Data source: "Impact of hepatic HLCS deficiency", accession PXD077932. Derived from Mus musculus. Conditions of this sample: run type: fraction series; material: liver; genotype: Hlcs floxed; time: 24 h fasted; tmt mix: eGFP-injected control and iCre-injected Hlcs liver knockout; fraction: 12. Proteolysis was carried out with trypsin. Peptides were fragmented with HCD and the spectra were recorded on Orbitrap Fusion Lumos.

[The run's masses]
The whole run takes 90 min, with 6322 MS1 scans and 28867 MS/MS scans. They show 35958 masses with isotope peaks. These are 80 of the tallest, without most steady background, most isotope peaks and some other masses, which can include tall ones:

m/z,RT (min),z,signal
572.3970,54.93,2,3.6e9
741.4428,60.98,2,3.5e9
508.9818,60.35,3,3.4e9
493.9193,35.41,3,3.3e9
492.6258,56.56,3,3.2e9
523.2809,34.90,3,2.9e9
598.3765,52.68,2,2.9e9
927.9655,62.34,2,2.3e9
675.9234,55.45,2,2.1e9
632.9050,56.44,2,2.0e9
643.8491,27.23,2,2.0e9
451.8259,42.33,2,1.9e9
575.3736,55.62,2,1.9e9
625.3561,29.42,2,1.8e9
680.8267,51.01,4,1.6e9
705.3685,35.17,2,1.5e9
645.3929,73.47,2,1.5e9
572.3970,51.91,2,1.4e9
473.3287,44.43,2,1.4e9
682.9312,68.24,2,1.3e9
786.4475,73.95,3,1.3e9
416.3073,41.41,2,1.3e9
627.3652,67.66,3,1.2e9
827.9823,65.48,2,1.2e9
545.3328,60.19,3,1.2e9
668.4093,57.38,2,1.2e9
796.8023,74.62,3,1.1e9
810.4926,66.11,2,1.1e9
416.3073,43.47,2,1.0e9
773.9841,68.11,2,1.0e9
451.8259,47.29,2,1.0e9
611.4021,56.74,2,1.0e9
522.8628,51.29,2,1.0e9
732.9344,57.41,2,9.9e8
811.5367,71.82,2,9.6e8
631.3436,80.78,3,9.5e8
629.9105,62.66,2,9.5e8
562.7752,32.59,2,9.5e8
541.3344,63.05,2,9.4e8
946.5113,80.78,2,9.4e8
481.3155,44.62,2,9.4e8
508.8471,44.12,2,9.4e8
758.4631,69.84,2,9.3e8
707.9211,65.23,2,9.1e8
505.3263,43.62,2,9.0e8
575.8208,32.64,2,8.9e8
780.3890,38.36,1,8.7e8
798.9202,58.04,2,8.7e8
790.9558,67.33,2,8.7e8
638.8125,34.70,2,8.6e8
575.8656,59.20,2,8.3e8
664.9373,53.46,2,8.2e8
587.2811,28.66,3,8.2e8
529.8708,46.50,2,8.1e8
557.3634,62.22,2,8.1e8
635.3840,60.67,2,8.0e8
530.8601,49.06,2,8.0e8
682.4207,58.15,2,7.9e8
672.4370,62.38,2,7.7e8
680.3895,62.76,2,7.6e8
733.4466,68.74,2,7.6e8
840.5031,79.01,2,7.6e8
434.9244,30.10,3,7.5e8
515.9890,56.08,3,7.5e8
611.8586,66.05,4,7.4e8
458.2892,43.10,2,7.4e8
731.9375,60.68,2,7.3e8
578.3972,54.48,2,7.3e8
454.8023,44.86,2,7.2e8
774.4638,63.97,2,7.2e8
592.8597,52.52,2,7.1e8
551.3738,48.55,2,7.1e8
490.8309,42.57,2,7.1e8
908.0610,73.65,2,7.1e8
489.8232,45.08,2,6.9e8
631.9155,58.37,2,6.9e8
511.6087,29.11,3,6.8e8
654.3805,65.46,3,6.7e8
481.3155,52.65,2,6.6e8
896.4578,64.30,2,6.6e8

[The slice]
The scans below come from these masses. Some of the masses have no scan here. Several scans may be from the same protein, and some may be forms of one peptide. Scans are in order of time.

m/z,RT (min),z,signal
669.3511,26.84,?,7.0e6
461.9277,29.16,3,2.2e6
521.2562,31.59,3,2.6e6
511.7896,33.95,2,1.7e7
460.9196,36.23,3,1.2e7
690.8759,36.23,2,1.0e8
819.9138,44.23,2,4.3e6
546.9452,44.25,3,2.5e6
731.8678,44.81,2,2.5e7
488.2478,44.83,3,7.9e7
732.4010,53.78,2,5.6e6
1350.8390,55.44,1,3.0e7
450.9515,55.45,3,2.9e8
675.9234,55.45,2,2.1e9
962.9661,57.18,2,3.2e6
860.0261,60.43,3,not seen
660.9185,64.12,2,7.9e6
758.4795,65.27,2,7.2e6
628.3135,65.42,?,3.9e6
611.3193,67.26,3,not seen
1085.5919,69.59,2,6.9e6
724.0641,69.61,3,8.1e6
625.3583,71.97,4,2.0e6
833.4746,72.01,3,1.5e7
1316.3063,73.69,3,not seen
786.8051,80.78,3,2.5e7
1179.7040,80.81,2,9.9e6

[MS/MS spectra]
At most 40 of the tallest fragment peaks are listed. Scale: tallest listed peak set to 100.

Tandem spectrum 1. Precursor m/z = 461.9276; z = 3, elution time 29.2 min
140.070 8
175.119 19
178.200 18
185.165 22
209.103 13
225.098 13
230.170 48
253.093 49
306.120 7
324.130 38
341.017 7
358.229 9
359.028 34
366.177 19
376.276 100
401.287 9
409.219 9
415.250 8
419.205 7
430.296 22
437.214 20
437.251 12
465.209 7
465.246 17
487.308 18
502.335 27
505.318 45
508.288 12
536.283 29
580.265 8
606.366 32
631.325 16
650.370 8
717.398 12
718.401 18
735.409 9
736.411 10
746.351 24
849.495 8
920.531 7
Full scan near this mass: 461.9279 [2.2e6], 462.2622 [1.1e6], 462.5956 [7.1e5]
Sequence: VIDHAIETEK[+229.1629]
Assignment confidence: 99%
From: Spectrin beta chain, erythrocytic (Sptb, P15508)
Peak labels: 185.165 is a2+, 230.170 is cleaved tag, 324.130 is DHA internal, 366.177 is IDH internal, 376.276 is y1+, 437.214 is IDHA internal, 437.251 is a4+, 465.246 is b4+, 487.308 is y2-H2O+, 505.318 is y2+, 508.288 is a5+, 536.283 is b5+, 606.366 is y3+, 717.398 is y4-H2O+, 735.409 is y4+

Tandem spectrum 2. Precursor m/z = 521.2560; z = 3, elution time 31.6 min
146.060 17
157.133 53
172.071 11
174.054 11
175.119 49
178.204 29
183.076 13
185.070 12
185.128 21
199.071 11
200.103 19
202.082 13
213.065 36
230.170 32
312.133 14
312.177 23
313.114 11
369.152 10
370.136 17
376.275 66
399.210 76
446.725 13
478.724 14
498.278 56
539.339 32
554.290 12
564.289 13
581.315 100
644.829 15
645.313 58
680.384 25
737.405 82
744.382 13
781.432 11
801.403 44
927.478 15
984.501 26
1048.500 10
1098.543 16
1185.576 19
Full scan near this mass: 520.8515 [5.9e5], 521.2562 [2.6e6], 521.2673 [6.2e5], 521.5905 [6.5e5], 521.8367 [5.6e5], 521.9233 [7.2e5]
Sequence: unassigned

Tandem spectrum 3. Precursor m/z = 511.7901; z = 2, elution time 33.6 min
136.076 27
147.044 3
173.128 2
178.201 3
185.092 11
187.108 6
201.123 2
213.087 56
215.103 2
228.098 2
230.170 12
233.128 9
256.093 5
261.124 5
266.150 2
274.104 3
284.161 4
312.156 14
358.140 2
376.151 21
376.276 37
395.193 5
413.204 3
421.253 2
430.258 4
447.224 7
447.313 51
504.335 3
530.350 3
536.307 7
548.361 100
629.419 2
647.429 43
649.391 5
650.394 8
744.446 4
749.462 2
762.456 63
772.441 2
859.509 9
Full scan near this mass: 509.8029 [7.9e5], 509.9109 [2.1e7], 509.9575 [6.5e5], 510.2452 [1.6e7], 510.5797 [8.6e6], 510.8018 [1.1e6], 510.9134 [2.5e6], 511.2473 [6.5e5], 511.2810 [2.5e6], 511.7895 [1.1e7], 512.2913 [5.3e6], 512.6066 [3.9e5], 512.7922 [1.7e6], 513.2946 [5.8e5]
Sequence: YPDVTAK[+229.1629]
Assignment confidence: 99%
From: Cytochrome P450 2C29 (Cyp2c29, Q64458) (or a close relative)
Peak labels: 136.076 is Imm-Y, 173.128 is VT-CO internal, 185.092 is PD-CO internal, 187.108 is DV-CO internal, 201.123 is VT internal, 213.087 is PD internal, 215.103 is DV internal, 230.170 is cleaved tag, 233.128 is a2+, 261.124 is b2+, 312.156 is PDV internal, 358.140 is b3-H2O+, 376.151 is b3+, 376.276 is y1+, 413.204 is PDVT internal, 421.253 is y6-H2O++, 430.258 is y6++, 447.313 is y2+, 530.350 is y3-H2O+, 548.361 is y3+, 629.419 is y4-H2O+, 647.429 is y4+, 744.446 is y5-H2O+, 762.456 is y5+, 859.509 is y6+

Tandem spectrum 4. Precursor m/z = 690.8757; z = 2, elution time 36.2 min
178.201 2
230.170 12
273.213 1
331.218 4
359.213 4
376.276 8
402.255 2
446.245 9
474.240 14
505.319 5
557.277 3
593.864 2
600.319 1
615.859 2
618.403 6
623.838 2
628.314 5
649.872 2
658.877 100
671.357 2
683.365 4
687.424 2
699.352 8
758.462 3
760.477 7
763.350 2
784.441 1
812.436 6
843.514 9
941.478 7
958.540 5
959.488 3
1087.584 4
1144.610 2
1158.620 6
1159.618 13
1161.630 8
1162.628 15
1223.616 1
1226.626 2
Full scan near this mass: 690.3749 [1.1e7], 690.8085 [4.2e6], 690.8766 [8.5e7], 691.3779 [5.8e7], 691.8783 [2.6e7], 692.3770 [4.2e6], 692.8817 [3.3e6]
Sequence: [+229.1629]-EDM[+15.9949]AALEK[+229.1629]
Assignment confidence: 99%
From: Tubulin alpha-1A chain (Tuba1a, P68369) (or a close relative)
Peak labels: 230.170 is cleaved tag, 331.218 is a1+, 359.213 is b1+, 376.276 is y1+, 446.245 is a2+, 474.240 is b2+, 505.319 is y2+, 557.277 is b3-CH4SO+, 618.403 is y3+, 628.314 is b4-CH4SO+, 658.877 is precursor-CH4SO++, 699.352 is b5-CH4SO+, 760.477 is y5+, 763.350 is b5+, 812.436 is b6-CH4SO+, 843.514 is y6-CH4SO+, 941.478 is b7-CH4SO+, 958.540 is y7-CH4SO+

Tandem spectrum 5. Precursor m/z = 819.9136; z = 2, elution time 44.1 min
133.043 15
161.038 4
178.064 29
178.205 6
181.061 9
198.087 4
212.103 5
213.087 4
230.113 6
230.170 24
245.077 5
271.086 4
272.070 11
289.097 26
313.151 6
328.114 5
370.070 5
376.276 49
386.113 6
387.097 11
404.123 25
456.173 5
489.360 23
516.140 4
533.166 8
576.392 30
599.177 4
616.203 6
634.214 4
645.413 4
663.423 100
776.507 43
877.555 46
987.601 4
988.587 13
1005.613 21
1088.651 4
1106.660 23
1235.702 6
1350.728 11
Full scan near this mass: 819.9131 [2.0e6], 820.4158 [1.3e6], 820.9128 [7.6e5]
Sequence: C[+57.0215]QDETQTISSLK[+229.1629]
Assignment confidence: 99%
From: Epidermal growth factor receptor substrate 15-like 1 (Eps15l1, Q60902)
Peak labels: 133.043 is a1+, 212.103 is TQ-H2O internal, 230.113 is TQ internal, 230.170 is cleaved tag, 245.077 is DE internal, 271.086 is b2-H2O+, 272.070 is b2-NH3+, 289.097 is b2+, 376.276 is y1+, 386.113 is b3-H2O+, 387.097 is b3-NH3+, 404.123 is b3+, 489.360 is y2+, 516.140 is b4-NH3+, 533.166 is b4+, 576.392 is y3+, 616.203 is b5-H2O+, 634.214 is b5+, 645.413 is y4-H2O+, 663.423 is y4+, 776.507 is y5+, 877.555 is y6+, 987.601 is y7-H2O+, 988.587 is y7-NH3+, 1005.613 is y7+, 1088.651 is y8-H2O+, 1106.660 is y8+, 1235.702 is y9+, 1350.728 is y10+

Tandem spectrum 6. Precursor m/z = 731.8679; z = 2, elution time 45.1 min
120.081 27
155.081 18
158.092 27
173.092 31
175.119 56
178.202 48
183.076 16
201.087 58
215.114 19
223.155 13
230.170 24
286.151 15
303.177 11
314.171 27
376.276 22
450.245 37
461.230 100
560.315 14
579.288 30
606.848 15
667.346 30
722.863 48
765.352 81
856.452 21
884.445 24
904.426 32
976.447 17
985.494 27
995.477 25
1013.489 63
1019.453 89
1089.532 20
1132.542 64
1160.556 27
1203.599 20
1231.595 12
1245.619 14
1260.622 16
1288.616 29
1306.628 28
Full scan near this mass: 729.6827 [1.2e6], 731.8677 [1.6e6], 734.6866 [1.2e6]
Sequence: EALIDRGEEFAGR
Assignment confidence: 99%
From: Cytochrome P450 2C29 (Cyp2c29, Q64458)
Peak labels: 120.081 is Imm-F, 158.092 is y1-NH3+, 173.092 is a2+, 175.119 is y1+, 183.076 is b2-H2O+, 201.087 is b2+, 215.114 is y2-NH3+, 286.151 is y3-NH3+, 303.177 is y3+, 314.171 is b3+, 450.245 is y4+, 461.230 is y8++, 579.288 is y5+, 667.346 is y12++, 722.863 is precursor-H2O++, 765.352 is y7+, 856.452 is a8+, 884.445 is b8+, 904.426 is y8-NH3+, 985.494 is a9+, 995.477 is b9-H2O+, 1013.489 is b9+, 1019.453 is y9-NH3+, 1132.542 is y10-NH3+, 1160.556 is b10+, 1203.599 is a11+, 1231.595 is b11+, 1245.619 is y11-NH3+, 1260.622 is a12+, 1288.616 is b12+

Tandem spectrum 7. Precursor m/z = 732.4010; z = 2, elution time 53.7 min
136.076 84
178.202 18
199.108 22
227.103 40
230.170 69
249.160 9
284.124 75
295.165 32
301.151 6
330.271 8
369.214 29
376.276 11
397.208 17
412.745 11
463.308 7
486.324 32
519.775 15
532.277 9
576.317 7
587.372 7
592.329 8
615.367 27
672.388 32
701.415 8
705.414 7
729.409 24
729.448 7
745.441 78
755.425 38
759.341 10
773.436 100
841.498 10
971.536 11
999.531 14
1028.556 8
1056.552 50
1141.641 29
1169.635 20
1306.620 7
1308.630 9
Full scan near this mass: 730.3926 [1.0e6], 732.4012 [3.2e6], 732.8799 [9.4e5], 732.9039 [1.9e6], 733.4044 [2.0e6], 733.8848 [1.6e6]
Sequence: K[+229.1629]QEGTPEGLYL
Assignment confidence: 95%
From: 26S proteasome regulatory subunit 4 (Psmc1, P62192)
Peak labels: 136.076 is Imm-Y, 199.108 is TP internal, 227.103 is PE internal, 230.170 is cleaved tag, 284.124 is PEG internal, 295.165 is y2+, 330.271 is a1+, 397.208 is PEGL internal, 486.324 is b2+, 519.775 is b8-H2O++, 576.317 is b9-H2O++, 587.372 is a3+, 615.367 is b3+, 672.388 is b4+, 745.441 is a5+, 755.425 is b5-H2O+, 773.436 is b5+, 971.536 is a7+, 999.531 is b7+, 1028.556 is a8+, 1056.552 is b8+, 1141.641 is a9+, 1169.635 is b9+

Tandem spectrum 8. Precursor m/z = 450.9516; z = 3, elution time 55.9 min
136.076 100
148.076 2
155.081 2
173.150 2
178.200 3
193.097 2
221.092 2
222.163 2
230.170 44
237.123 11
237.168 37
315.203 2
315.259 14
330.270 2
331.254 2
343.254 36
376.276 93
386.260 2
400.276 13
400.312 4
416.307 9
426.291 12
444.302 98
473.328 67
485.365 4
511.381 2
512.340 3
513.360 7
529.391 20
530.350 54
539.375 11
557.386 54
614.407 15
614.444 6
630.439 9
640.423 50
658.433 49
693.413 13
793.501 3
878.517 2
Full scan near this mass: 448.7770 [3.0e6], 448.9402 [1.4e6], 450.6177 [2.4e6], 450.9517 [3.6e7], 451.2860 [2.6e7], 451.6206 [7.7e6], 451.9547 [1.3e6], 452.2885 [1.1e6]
Sequence: [+229.1629]-LTITYGPK[+229.1629]
Assignment confidence: 99%
From: Fatty acid-binding protein, liver (Fabp1, P12710)
Peak labels: 136.076 is Imm-Y, 155.081 is GP internal, 193.097 is YG-CO internal, 221.092 is YG internal, 230.170 is cleaved tag, 237.168 is y2++, 315.259 is a1+, 343.254 is b1+, 376.276 is y1+, 416.307 is a2+, 426.291 is b2-H2O+, 444.302 is b2+, 473.328 is y2+, 512.340 is y3-H2O+, 529.391 is a3+, 530.350 is y3+, 539.375 is b3-H2O+, 557.386 is b3+, 630.439 is a4+, 640.423 is b4-H2O+, 658.433 is b4+, 693.413 is y4+, 878.517 is b6+

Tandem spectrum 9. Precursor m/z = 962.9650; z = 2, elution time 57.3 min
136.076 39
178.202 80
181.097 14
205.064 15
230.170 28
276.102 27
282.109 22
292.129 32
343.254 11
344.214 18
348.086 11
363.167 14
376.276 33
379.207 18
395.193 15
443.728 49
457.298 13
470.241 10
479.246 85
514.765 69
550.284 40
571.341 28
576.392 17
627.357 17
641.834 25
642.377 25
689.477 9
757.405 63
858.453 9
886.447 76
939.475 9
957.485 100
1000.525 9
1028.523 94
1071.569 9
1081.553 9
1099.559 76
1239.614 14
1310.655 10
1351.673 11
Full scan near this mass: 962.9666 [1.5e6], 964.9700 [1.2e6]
Sequence: [+229.1629]-NINADEAAAM[+15.9949]GAVYQAA
Assignment confidence: 99%
From: Hypoxia up-regulated protein 1 (Hyou1, Q9JKR6)
Peak labels: 136.076 is Imm-Y, 205.064 is M[+15.9949]G internal, 230.170 is cleaved tag, 276.102 is AM[+15.9949]G internal, 292.129 is YQ internal, 344.214 is b1+, 363.167 is YQA internal, 457.298 is b2+, 571.341 is b3+, 642.377 is b4+, 757.405 is b5+, 858.453 is a6+, 886.447 is b6+, 939.475 is b7-H2O+, 957.485 is b7+, 1000.525 is a8+, 1028.523 is b8+, 1071.569 is a9+, 1081.553 is b9-H2O+, 1099.559 is b9+, 1239.614 is b11-CH4SO+, 1310.655 is b12-CH4SO+

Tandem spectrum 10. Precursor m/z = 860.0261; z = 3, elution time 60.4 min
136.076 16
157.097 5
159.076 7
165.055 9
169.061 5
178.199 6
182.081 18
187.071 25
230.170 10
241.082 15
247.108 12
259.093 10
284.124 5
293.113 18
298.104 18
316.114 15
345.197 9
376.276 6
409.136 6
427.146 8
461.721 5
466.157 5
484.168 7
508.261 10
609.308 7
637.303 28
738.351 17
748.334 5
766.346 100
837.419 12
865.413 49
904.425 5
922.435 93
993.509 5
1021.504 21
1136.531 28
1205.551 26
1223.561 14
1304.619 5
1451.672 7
Sequence: [+229.1629]-DYEEVGVDSVEGEGEEEGEEY
Assignment confidence: 99%
From: Tubulin alpha-1A chain (Tuba1a, P68369) (or a close relative)
Peak labels: 136.076 is Imm-Y, 157.097 is VG internal, 159.076 is EG-CO internal, 169.061 is EG-H2O internal, 182.081 is y1+, 187.071 is EG internal, 230.170 is cleaved tag, 241.082 is EE-H2O internal, 259.093 is EE internal, 293.113 is y2-H2O+, 298.104 is EGE-H2O internal, 316.114 is EGE internal, 345.197 is b1+, 508.261 is b2+, 609.308 is a3+, 637.303 is b3+, 738.351 is a4+, 748.334 is b4-H2O+, 766.346 is b4+, 837.419 is a5+, 865.413 is b5+, 904.425 is b6-H2O+, 922.435 is b6+, 993.509 is a7+, 1021.504 is b7+, 1136.531 is b8+, 1205.551 is b9-H2O+, 1223.561 is b9+, 1304.619 is b10-H2O+, 1451.672 is b11+

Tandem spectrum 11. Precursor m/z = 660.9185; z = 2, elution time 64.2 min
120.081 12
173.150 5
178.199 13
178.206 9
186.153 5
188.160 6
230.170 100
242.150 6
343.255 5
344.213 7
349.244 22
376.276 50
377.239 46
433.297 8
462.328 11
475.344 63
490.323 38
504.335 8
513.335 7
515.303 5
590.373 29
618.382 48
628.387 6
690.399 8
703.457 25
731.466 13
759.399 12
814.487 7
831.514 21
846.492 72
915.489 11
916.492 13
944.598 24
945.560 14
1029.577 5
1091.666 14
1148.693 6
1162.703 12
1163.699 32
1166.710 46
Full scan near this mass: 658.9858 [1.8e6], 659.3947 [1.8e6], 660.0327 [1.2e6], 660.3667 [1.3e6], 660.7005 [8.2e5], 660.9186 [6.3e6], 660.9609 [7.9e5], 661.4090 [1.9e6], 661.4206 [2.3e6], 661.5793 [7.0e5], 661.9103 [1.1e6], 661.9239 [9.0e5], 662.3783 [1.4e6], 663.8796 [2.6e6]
Sequence: [+229.1629]-FLQIDVK[+229.1629]
Assignment confidence: 98%
From: Cytochrome P450 2C29 (Cyp2c29, Q64458) (or a close relative)
Peak labels: 120.081 is Imm-F, 230.170 is cleaved tag, 242.150 is LQ internal, 349.244 is a1+, 376.276 is y1+, 377.239 is b1+, 462.328 is a2+, 475.344 is y2+, 490.323 is b2+, 590.373 is y3+, 618.382 is b3+, 703.457 is y4+, 731.466 is b4+, 814.487 is y5-NH3+, 831.514 is y5+, 846.492 is b5+, 944.598 is y6+, 945.560 is b6+

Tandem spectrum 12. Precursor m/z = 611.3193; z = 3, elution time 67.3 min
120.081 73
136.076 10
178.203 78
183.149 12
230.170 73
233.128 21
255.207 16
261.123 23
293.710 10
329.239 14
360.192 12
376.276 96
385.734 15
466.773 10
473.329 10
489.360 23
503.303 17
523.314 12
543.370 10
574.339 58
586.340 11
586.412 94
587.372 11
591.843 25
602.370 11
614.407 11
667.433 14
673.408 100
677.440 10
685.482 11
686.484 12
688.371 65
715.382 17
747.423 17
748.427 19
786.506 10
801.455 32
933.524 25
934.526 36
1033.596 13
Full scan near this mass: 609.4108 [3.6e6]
Sequence: [+229.1629]-VQEEAQC[+57.0215]LVEELR
Assignment confidence: 90%
From: Cytochrome P450 2C29 (Cyp2c29, Q64458) (or a close relative)
Peak labels: 230.170 is cleaved tag, 329.239 is b1+, 586.340 is b3+, 715.382 is b4+
Further peaks fit a co-eluting peptide: [+229.1629]-SSVAVPYVIVPLK[+229.1629] (3+), giving 376.276 is y1+, 489.360 is y2+, 503.303 is b3+, 574.339 is b4+, 586.412 is y3+, 673.408 is b5+, 685.482 is y4+, 933.524 is b7+

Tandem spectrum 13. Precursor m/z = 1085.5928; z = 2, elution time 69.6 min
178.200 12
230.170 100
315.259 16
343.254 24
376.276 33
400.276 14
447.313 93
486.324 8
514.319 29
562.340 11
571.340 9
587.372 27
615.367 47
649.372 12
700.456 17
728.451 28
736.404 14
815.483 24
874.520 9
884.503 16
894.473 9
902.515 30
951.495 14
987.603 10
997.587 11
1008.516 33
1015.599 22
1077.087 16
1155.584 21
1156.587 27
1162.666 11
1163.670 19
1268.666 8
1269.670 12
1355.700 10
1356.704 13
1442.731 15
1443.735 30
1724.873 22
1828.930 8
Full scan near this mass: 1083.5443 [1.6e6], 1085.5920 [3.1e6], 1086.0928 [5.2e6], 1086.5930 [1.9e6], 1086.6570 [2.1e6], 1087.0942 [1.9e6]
Sequence: [+229.1629]-LGNTISSLFGGGTSSDAK[+229.1629]
Assignment confidence: 99%
From: Hypoxia up-regulated protein 1 (Hyou1, Q9JKR6)
Peak labels: 230.170 is cleaved tag, 315.259 is a1+, 343.254 is b1+, 376.276 is y1+, 400.276 is b2+, 447.313 is y2+, 486.324 is a3+, 514.319 is b3+, 562.340 is y3+, 587.372 is a4+, 615.367 is b4+, 649.372 is y4+, 700.456 is a5+, 728.451 is b5+, 736.404 is y5+, 815.483 is b6+, 874.520 is a7+, 884.503 is b7-H2O+, 894.473 is y7+, 902.515 is b7+, 951.495 is y8+, 987.603 is a8+, 997.587 is b8-H2O+, 1008.516 is y9+, 1015.599 is b8+, 1077.087 is precursor-NH3++, 1155.584 is y10+, 1156.587 is y10+ iso1, 1162.666 is b9+, 1268.666 is y11+, 1269.670 is y11+ iso1, 1355.700 is y12+, 1356.704 is y12+ iso1, 1442.731 is y13+

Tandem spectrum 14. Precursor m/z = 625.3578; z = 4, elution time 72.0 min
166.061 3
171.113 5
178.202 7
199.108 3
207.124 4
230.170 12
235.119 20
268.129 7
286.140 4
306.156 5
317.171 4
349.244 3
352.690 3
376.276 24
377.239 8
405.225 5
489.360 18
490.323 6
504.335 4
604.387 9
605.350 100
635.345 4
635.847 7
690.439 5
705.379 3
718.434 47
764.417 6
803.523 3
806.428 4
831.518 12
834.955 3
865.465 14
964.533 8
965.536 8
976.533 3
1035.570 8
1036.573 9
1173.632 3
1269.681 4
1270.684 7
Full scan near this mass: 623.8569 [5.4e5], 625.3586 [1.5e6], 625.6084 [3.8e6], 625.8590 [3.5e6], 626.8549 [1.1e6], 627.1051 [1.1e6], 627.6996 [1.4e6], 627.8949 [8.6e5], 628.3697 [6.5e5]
Sequence: [+229.1629]-FIDLLPTSLPHAVTC[+57.0215]DIK[+229.1629]
Assignment confidence: 99%
From: Cytochrome P450 2C29 (Cyp2c29, Q64458)
Peak labels: 171.113 is AV internal, 199.108 is PT internal, 207.124 is PH-CO internal, 230.170 is cleaved tag, 235.119 is PH internal, 268.129 is PTS-H2O internal, 286.140 is PTS internal, 306.156 is PHA internal, 349.244 is a1+, 376.276 is y1+, 377.239 is b1+, 405.225 is PHAV internal, 489.360 is y2+, 490.323 is b2+, 604.387 is y3+, 605.350 is b3+, 635.345 is y9++, 690.439 is a4+, 718.434 is b4+, 764.417 is y4+, 803.523 is a5+, 831.518 is b5+, 865.465 is y5+, 964.533 is y6+, 965.536 is y6+ iso1, 1035.570 is y7+, 1036.573 is y7+ iso1, 1269.681 is y9+

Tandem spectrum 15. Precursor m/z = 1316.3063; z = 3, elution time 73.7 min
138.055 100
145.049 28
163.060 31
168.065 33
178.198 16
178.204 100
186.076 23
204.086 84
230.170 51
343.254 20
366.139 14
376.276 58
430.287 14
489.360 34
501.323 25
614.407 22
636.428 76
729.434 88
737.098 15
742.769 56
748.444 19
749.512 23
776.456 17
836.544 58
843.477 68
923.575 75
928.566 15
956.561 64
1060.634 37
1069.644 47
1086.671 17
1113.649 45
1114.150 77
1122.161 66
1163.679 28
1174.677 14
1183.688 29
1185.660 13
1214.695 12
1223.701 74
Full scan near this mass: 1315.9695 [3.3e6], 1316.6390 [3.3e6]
Sequence: [+229.1629]-LSALDNLLN[+1702.5813]HSSIFLK[+229.1629] picked at isotope +1
Assignment confidence: 90%
From: Hypoxia up-regulated protein 1 (Hyou1, Q9JKR6)
Peak labels: 138.055 is ox HexNAc fragment, 168.065 is ox HexNAc-2H2O, 186.076 is ox HexNAc-H2O, 204.086 is ox HexNAc, 230.170 is cleaved tag, 343.254 is b1+, 366.139 is ox HexHexNAc, 376.276 is y1+, 430.287 is b2+, 489.360 is y2+, 501.323 is b3+, 614.407 is b4+, 636.428 is y3+, 729.434 is b5+, 748.444 is Y0+++, 749.512 is y4+, 836.544 is y5+, 843.477 is b6+, 923.575 is y6+, 928.566 is a7+, 956.561 is b7+, 1060.634 is y7+, 1069.644 is b8+, 1122.161 is Y0++, 1174.677 is y8+, 1183.688 is b9+, 1223.701 is Y1++

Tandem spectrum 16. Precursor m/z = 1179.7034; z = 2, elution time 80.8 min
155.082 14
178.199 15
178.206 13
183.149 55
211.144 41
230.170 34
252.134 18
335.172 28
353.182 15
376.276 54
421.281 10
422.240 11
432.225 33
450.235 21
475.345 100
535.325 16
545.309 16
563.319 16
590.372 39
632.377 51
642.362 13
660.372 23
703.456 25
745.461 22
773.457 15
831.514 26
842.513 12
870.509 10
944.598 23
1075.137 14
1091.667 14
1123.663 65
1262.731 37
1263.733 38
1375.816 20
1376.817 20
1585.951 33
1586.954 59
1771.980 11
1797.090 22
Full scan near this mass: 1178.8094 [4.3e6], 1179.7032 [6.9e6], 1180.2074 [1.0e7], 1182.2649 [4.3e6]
Against scan 11, this peptide measures about 1037.57 Da heavier. The peaks in common include that scan's y1+, y2+, y3+, y4+, y5+ and y6+.
Sequence: LPPGPTPLPIIGNFLQIDVK[+229.1629]
Assignment confidence: 99%
From: Cytochrome P450 2C29 (Cyp2c29, Q64458)
Peak labels: 155.082 is PG internal, 183.149 is a2+, 211.144 is b2+, 230.170 is cleaved tag, 252.134 is PPG internal, 353.182 is PGPT internal, 376.276 is y1+, 421.281 is PLPI internal, 432.225 is IGNF internal, 450.235 is PPGPT internal, 475.345 is y2+, 535.325 is a6+, 545.309 is b6-H2O+, 563.319 is b6+, 590.372 is y3+, 632.377 is a7+, 642.362 is b7-H2O+, 660.372 is b7+, 703.456 is y4+, 745.461 is a8+, 773.457 is b8+, 831.514 is y5+, 842.513 is a9+, 870.509 is b9+, 944.598 is y6+, 1091.667 is y7+, 1262.731 is y9+, 1263.733 is y9+ iso1, 1375.816 is y10+, 1376.817 is y10+ iso1, 1585.951 is y12+, 1586.954 is y12+ iso1

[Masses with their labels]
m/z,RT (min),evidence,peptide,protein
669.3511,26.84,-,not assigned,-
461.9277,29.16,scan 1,VIDHAIETEK[+229.1629],Sptb
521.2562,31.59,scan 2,not assigned,-
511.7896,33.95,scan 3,YPDVTAK[+229.1629],Cyp2c29 (or a close relative)
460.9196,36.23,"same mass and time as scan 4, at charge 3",[+229.1629]-EDM[+15.9949]AALEK[+229.1629],Tuba1a (or a close relative)
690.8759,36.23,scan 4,[+229.1629]-EDM[+15.9949]AALEK[+229.1629],Tuba1a (or a close relative)
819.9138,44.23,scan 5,C[+57.0215]QDETQTISSLK[+229.1629],Eps15l1
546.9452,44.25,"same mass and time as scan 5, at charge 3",C[+57.0215]QDETQTISSLK[+229.1629],Eps15l1
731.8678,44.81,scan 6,EALIDRGEEFAGR,Cyp2c29
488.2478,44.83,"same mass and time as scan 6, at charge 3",EALIDRGEEFAGR,Cyp2c29
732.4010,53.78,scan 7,K[+229.1629]QEGTPEGLYL,Psmc1
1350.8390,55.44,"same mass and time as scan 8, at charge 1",[+229.1629]-LTITYGPK[+229.1629],Fabp1
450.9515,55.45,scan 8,[+229.1629]-LTITYGPK[+229.1629],Fabp1
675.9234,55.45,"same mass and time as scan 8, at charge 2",[+229.1629]-LTITYGPK[+229.1629],Fabp1
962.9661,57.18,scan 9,[+229.1629]-NINADEAAAM[+15.9949]GAVYQAA,Hyou1
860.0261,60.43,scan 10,[+229.1629]-DYEEVGVDSVEGEGEEEGEEY,Tuba1a (or a close relative)
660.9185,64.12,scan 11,[+229.1629]-FLQIDVK[+229.1629],Cyp2c29 (or a close relative)
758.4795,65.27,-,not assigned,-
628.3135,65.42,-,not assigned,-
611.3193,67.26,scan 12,[+229.1629]-VQEEAQC[+57.0215]LVEELR,Cyp2c29 (or a close relative)
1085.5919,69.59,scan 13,[+229.1629]-LGNTISSLFGGGTSSDAK[+229.1629],Hyou1
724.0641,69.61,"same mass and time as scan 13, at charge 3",[+229.1629]-LGNTISSLFGGGTSSDAK[+229.1629],Hyou1
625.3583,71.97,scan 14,[+229.1629]-FIDLLPTSLPHAVTC[+57.0215]DIK[+229.1629],Cyp2c29
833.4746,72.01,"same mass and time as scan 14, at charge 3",[+229.1629]-FIDLLPTSLPHAVTC[+57.0215]DIK[+229.1629],Cyp2c29
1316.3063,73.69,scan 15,[+229.1629]-LSALDNLLN[+1702.5813]HSSIFLK[+229.1629] picked at isotope +1,Hyou1
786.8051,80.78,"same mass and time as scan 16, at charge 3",LPPGPTPLPIIGNFLQIDVK[+229.1629],Cyp2c29
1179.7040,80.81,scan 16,LPPGPTPLPIIGNFLQIDVK[+229.1629],Cyp2c29

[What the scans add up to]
- Scans 3, 6, 11, 12, 14 and 16: 6 peptides of Cytochrome P450 2C29 (Cyp2c29, Q64458). These scans cover residues 29-48, 85-97, 145-157, 316-322 and 358-375 of its 490 residues. 3 of the peptides could also come from a close relative.
- Scans 4 and 10: 2 peptides of Tubulin alpha-1A chain (Tuba1a, P68369). These scans cover residues 423-451 of its 451 residues. Each could also come from a close relative.
- Scans 9, 13 and 15: 3 peptides of Hypoxia up-regulated protein 1 (Hyou1, Q9JKR6). These scans cover residues 408-424, 577-594 and 822-837 of its 999 residues.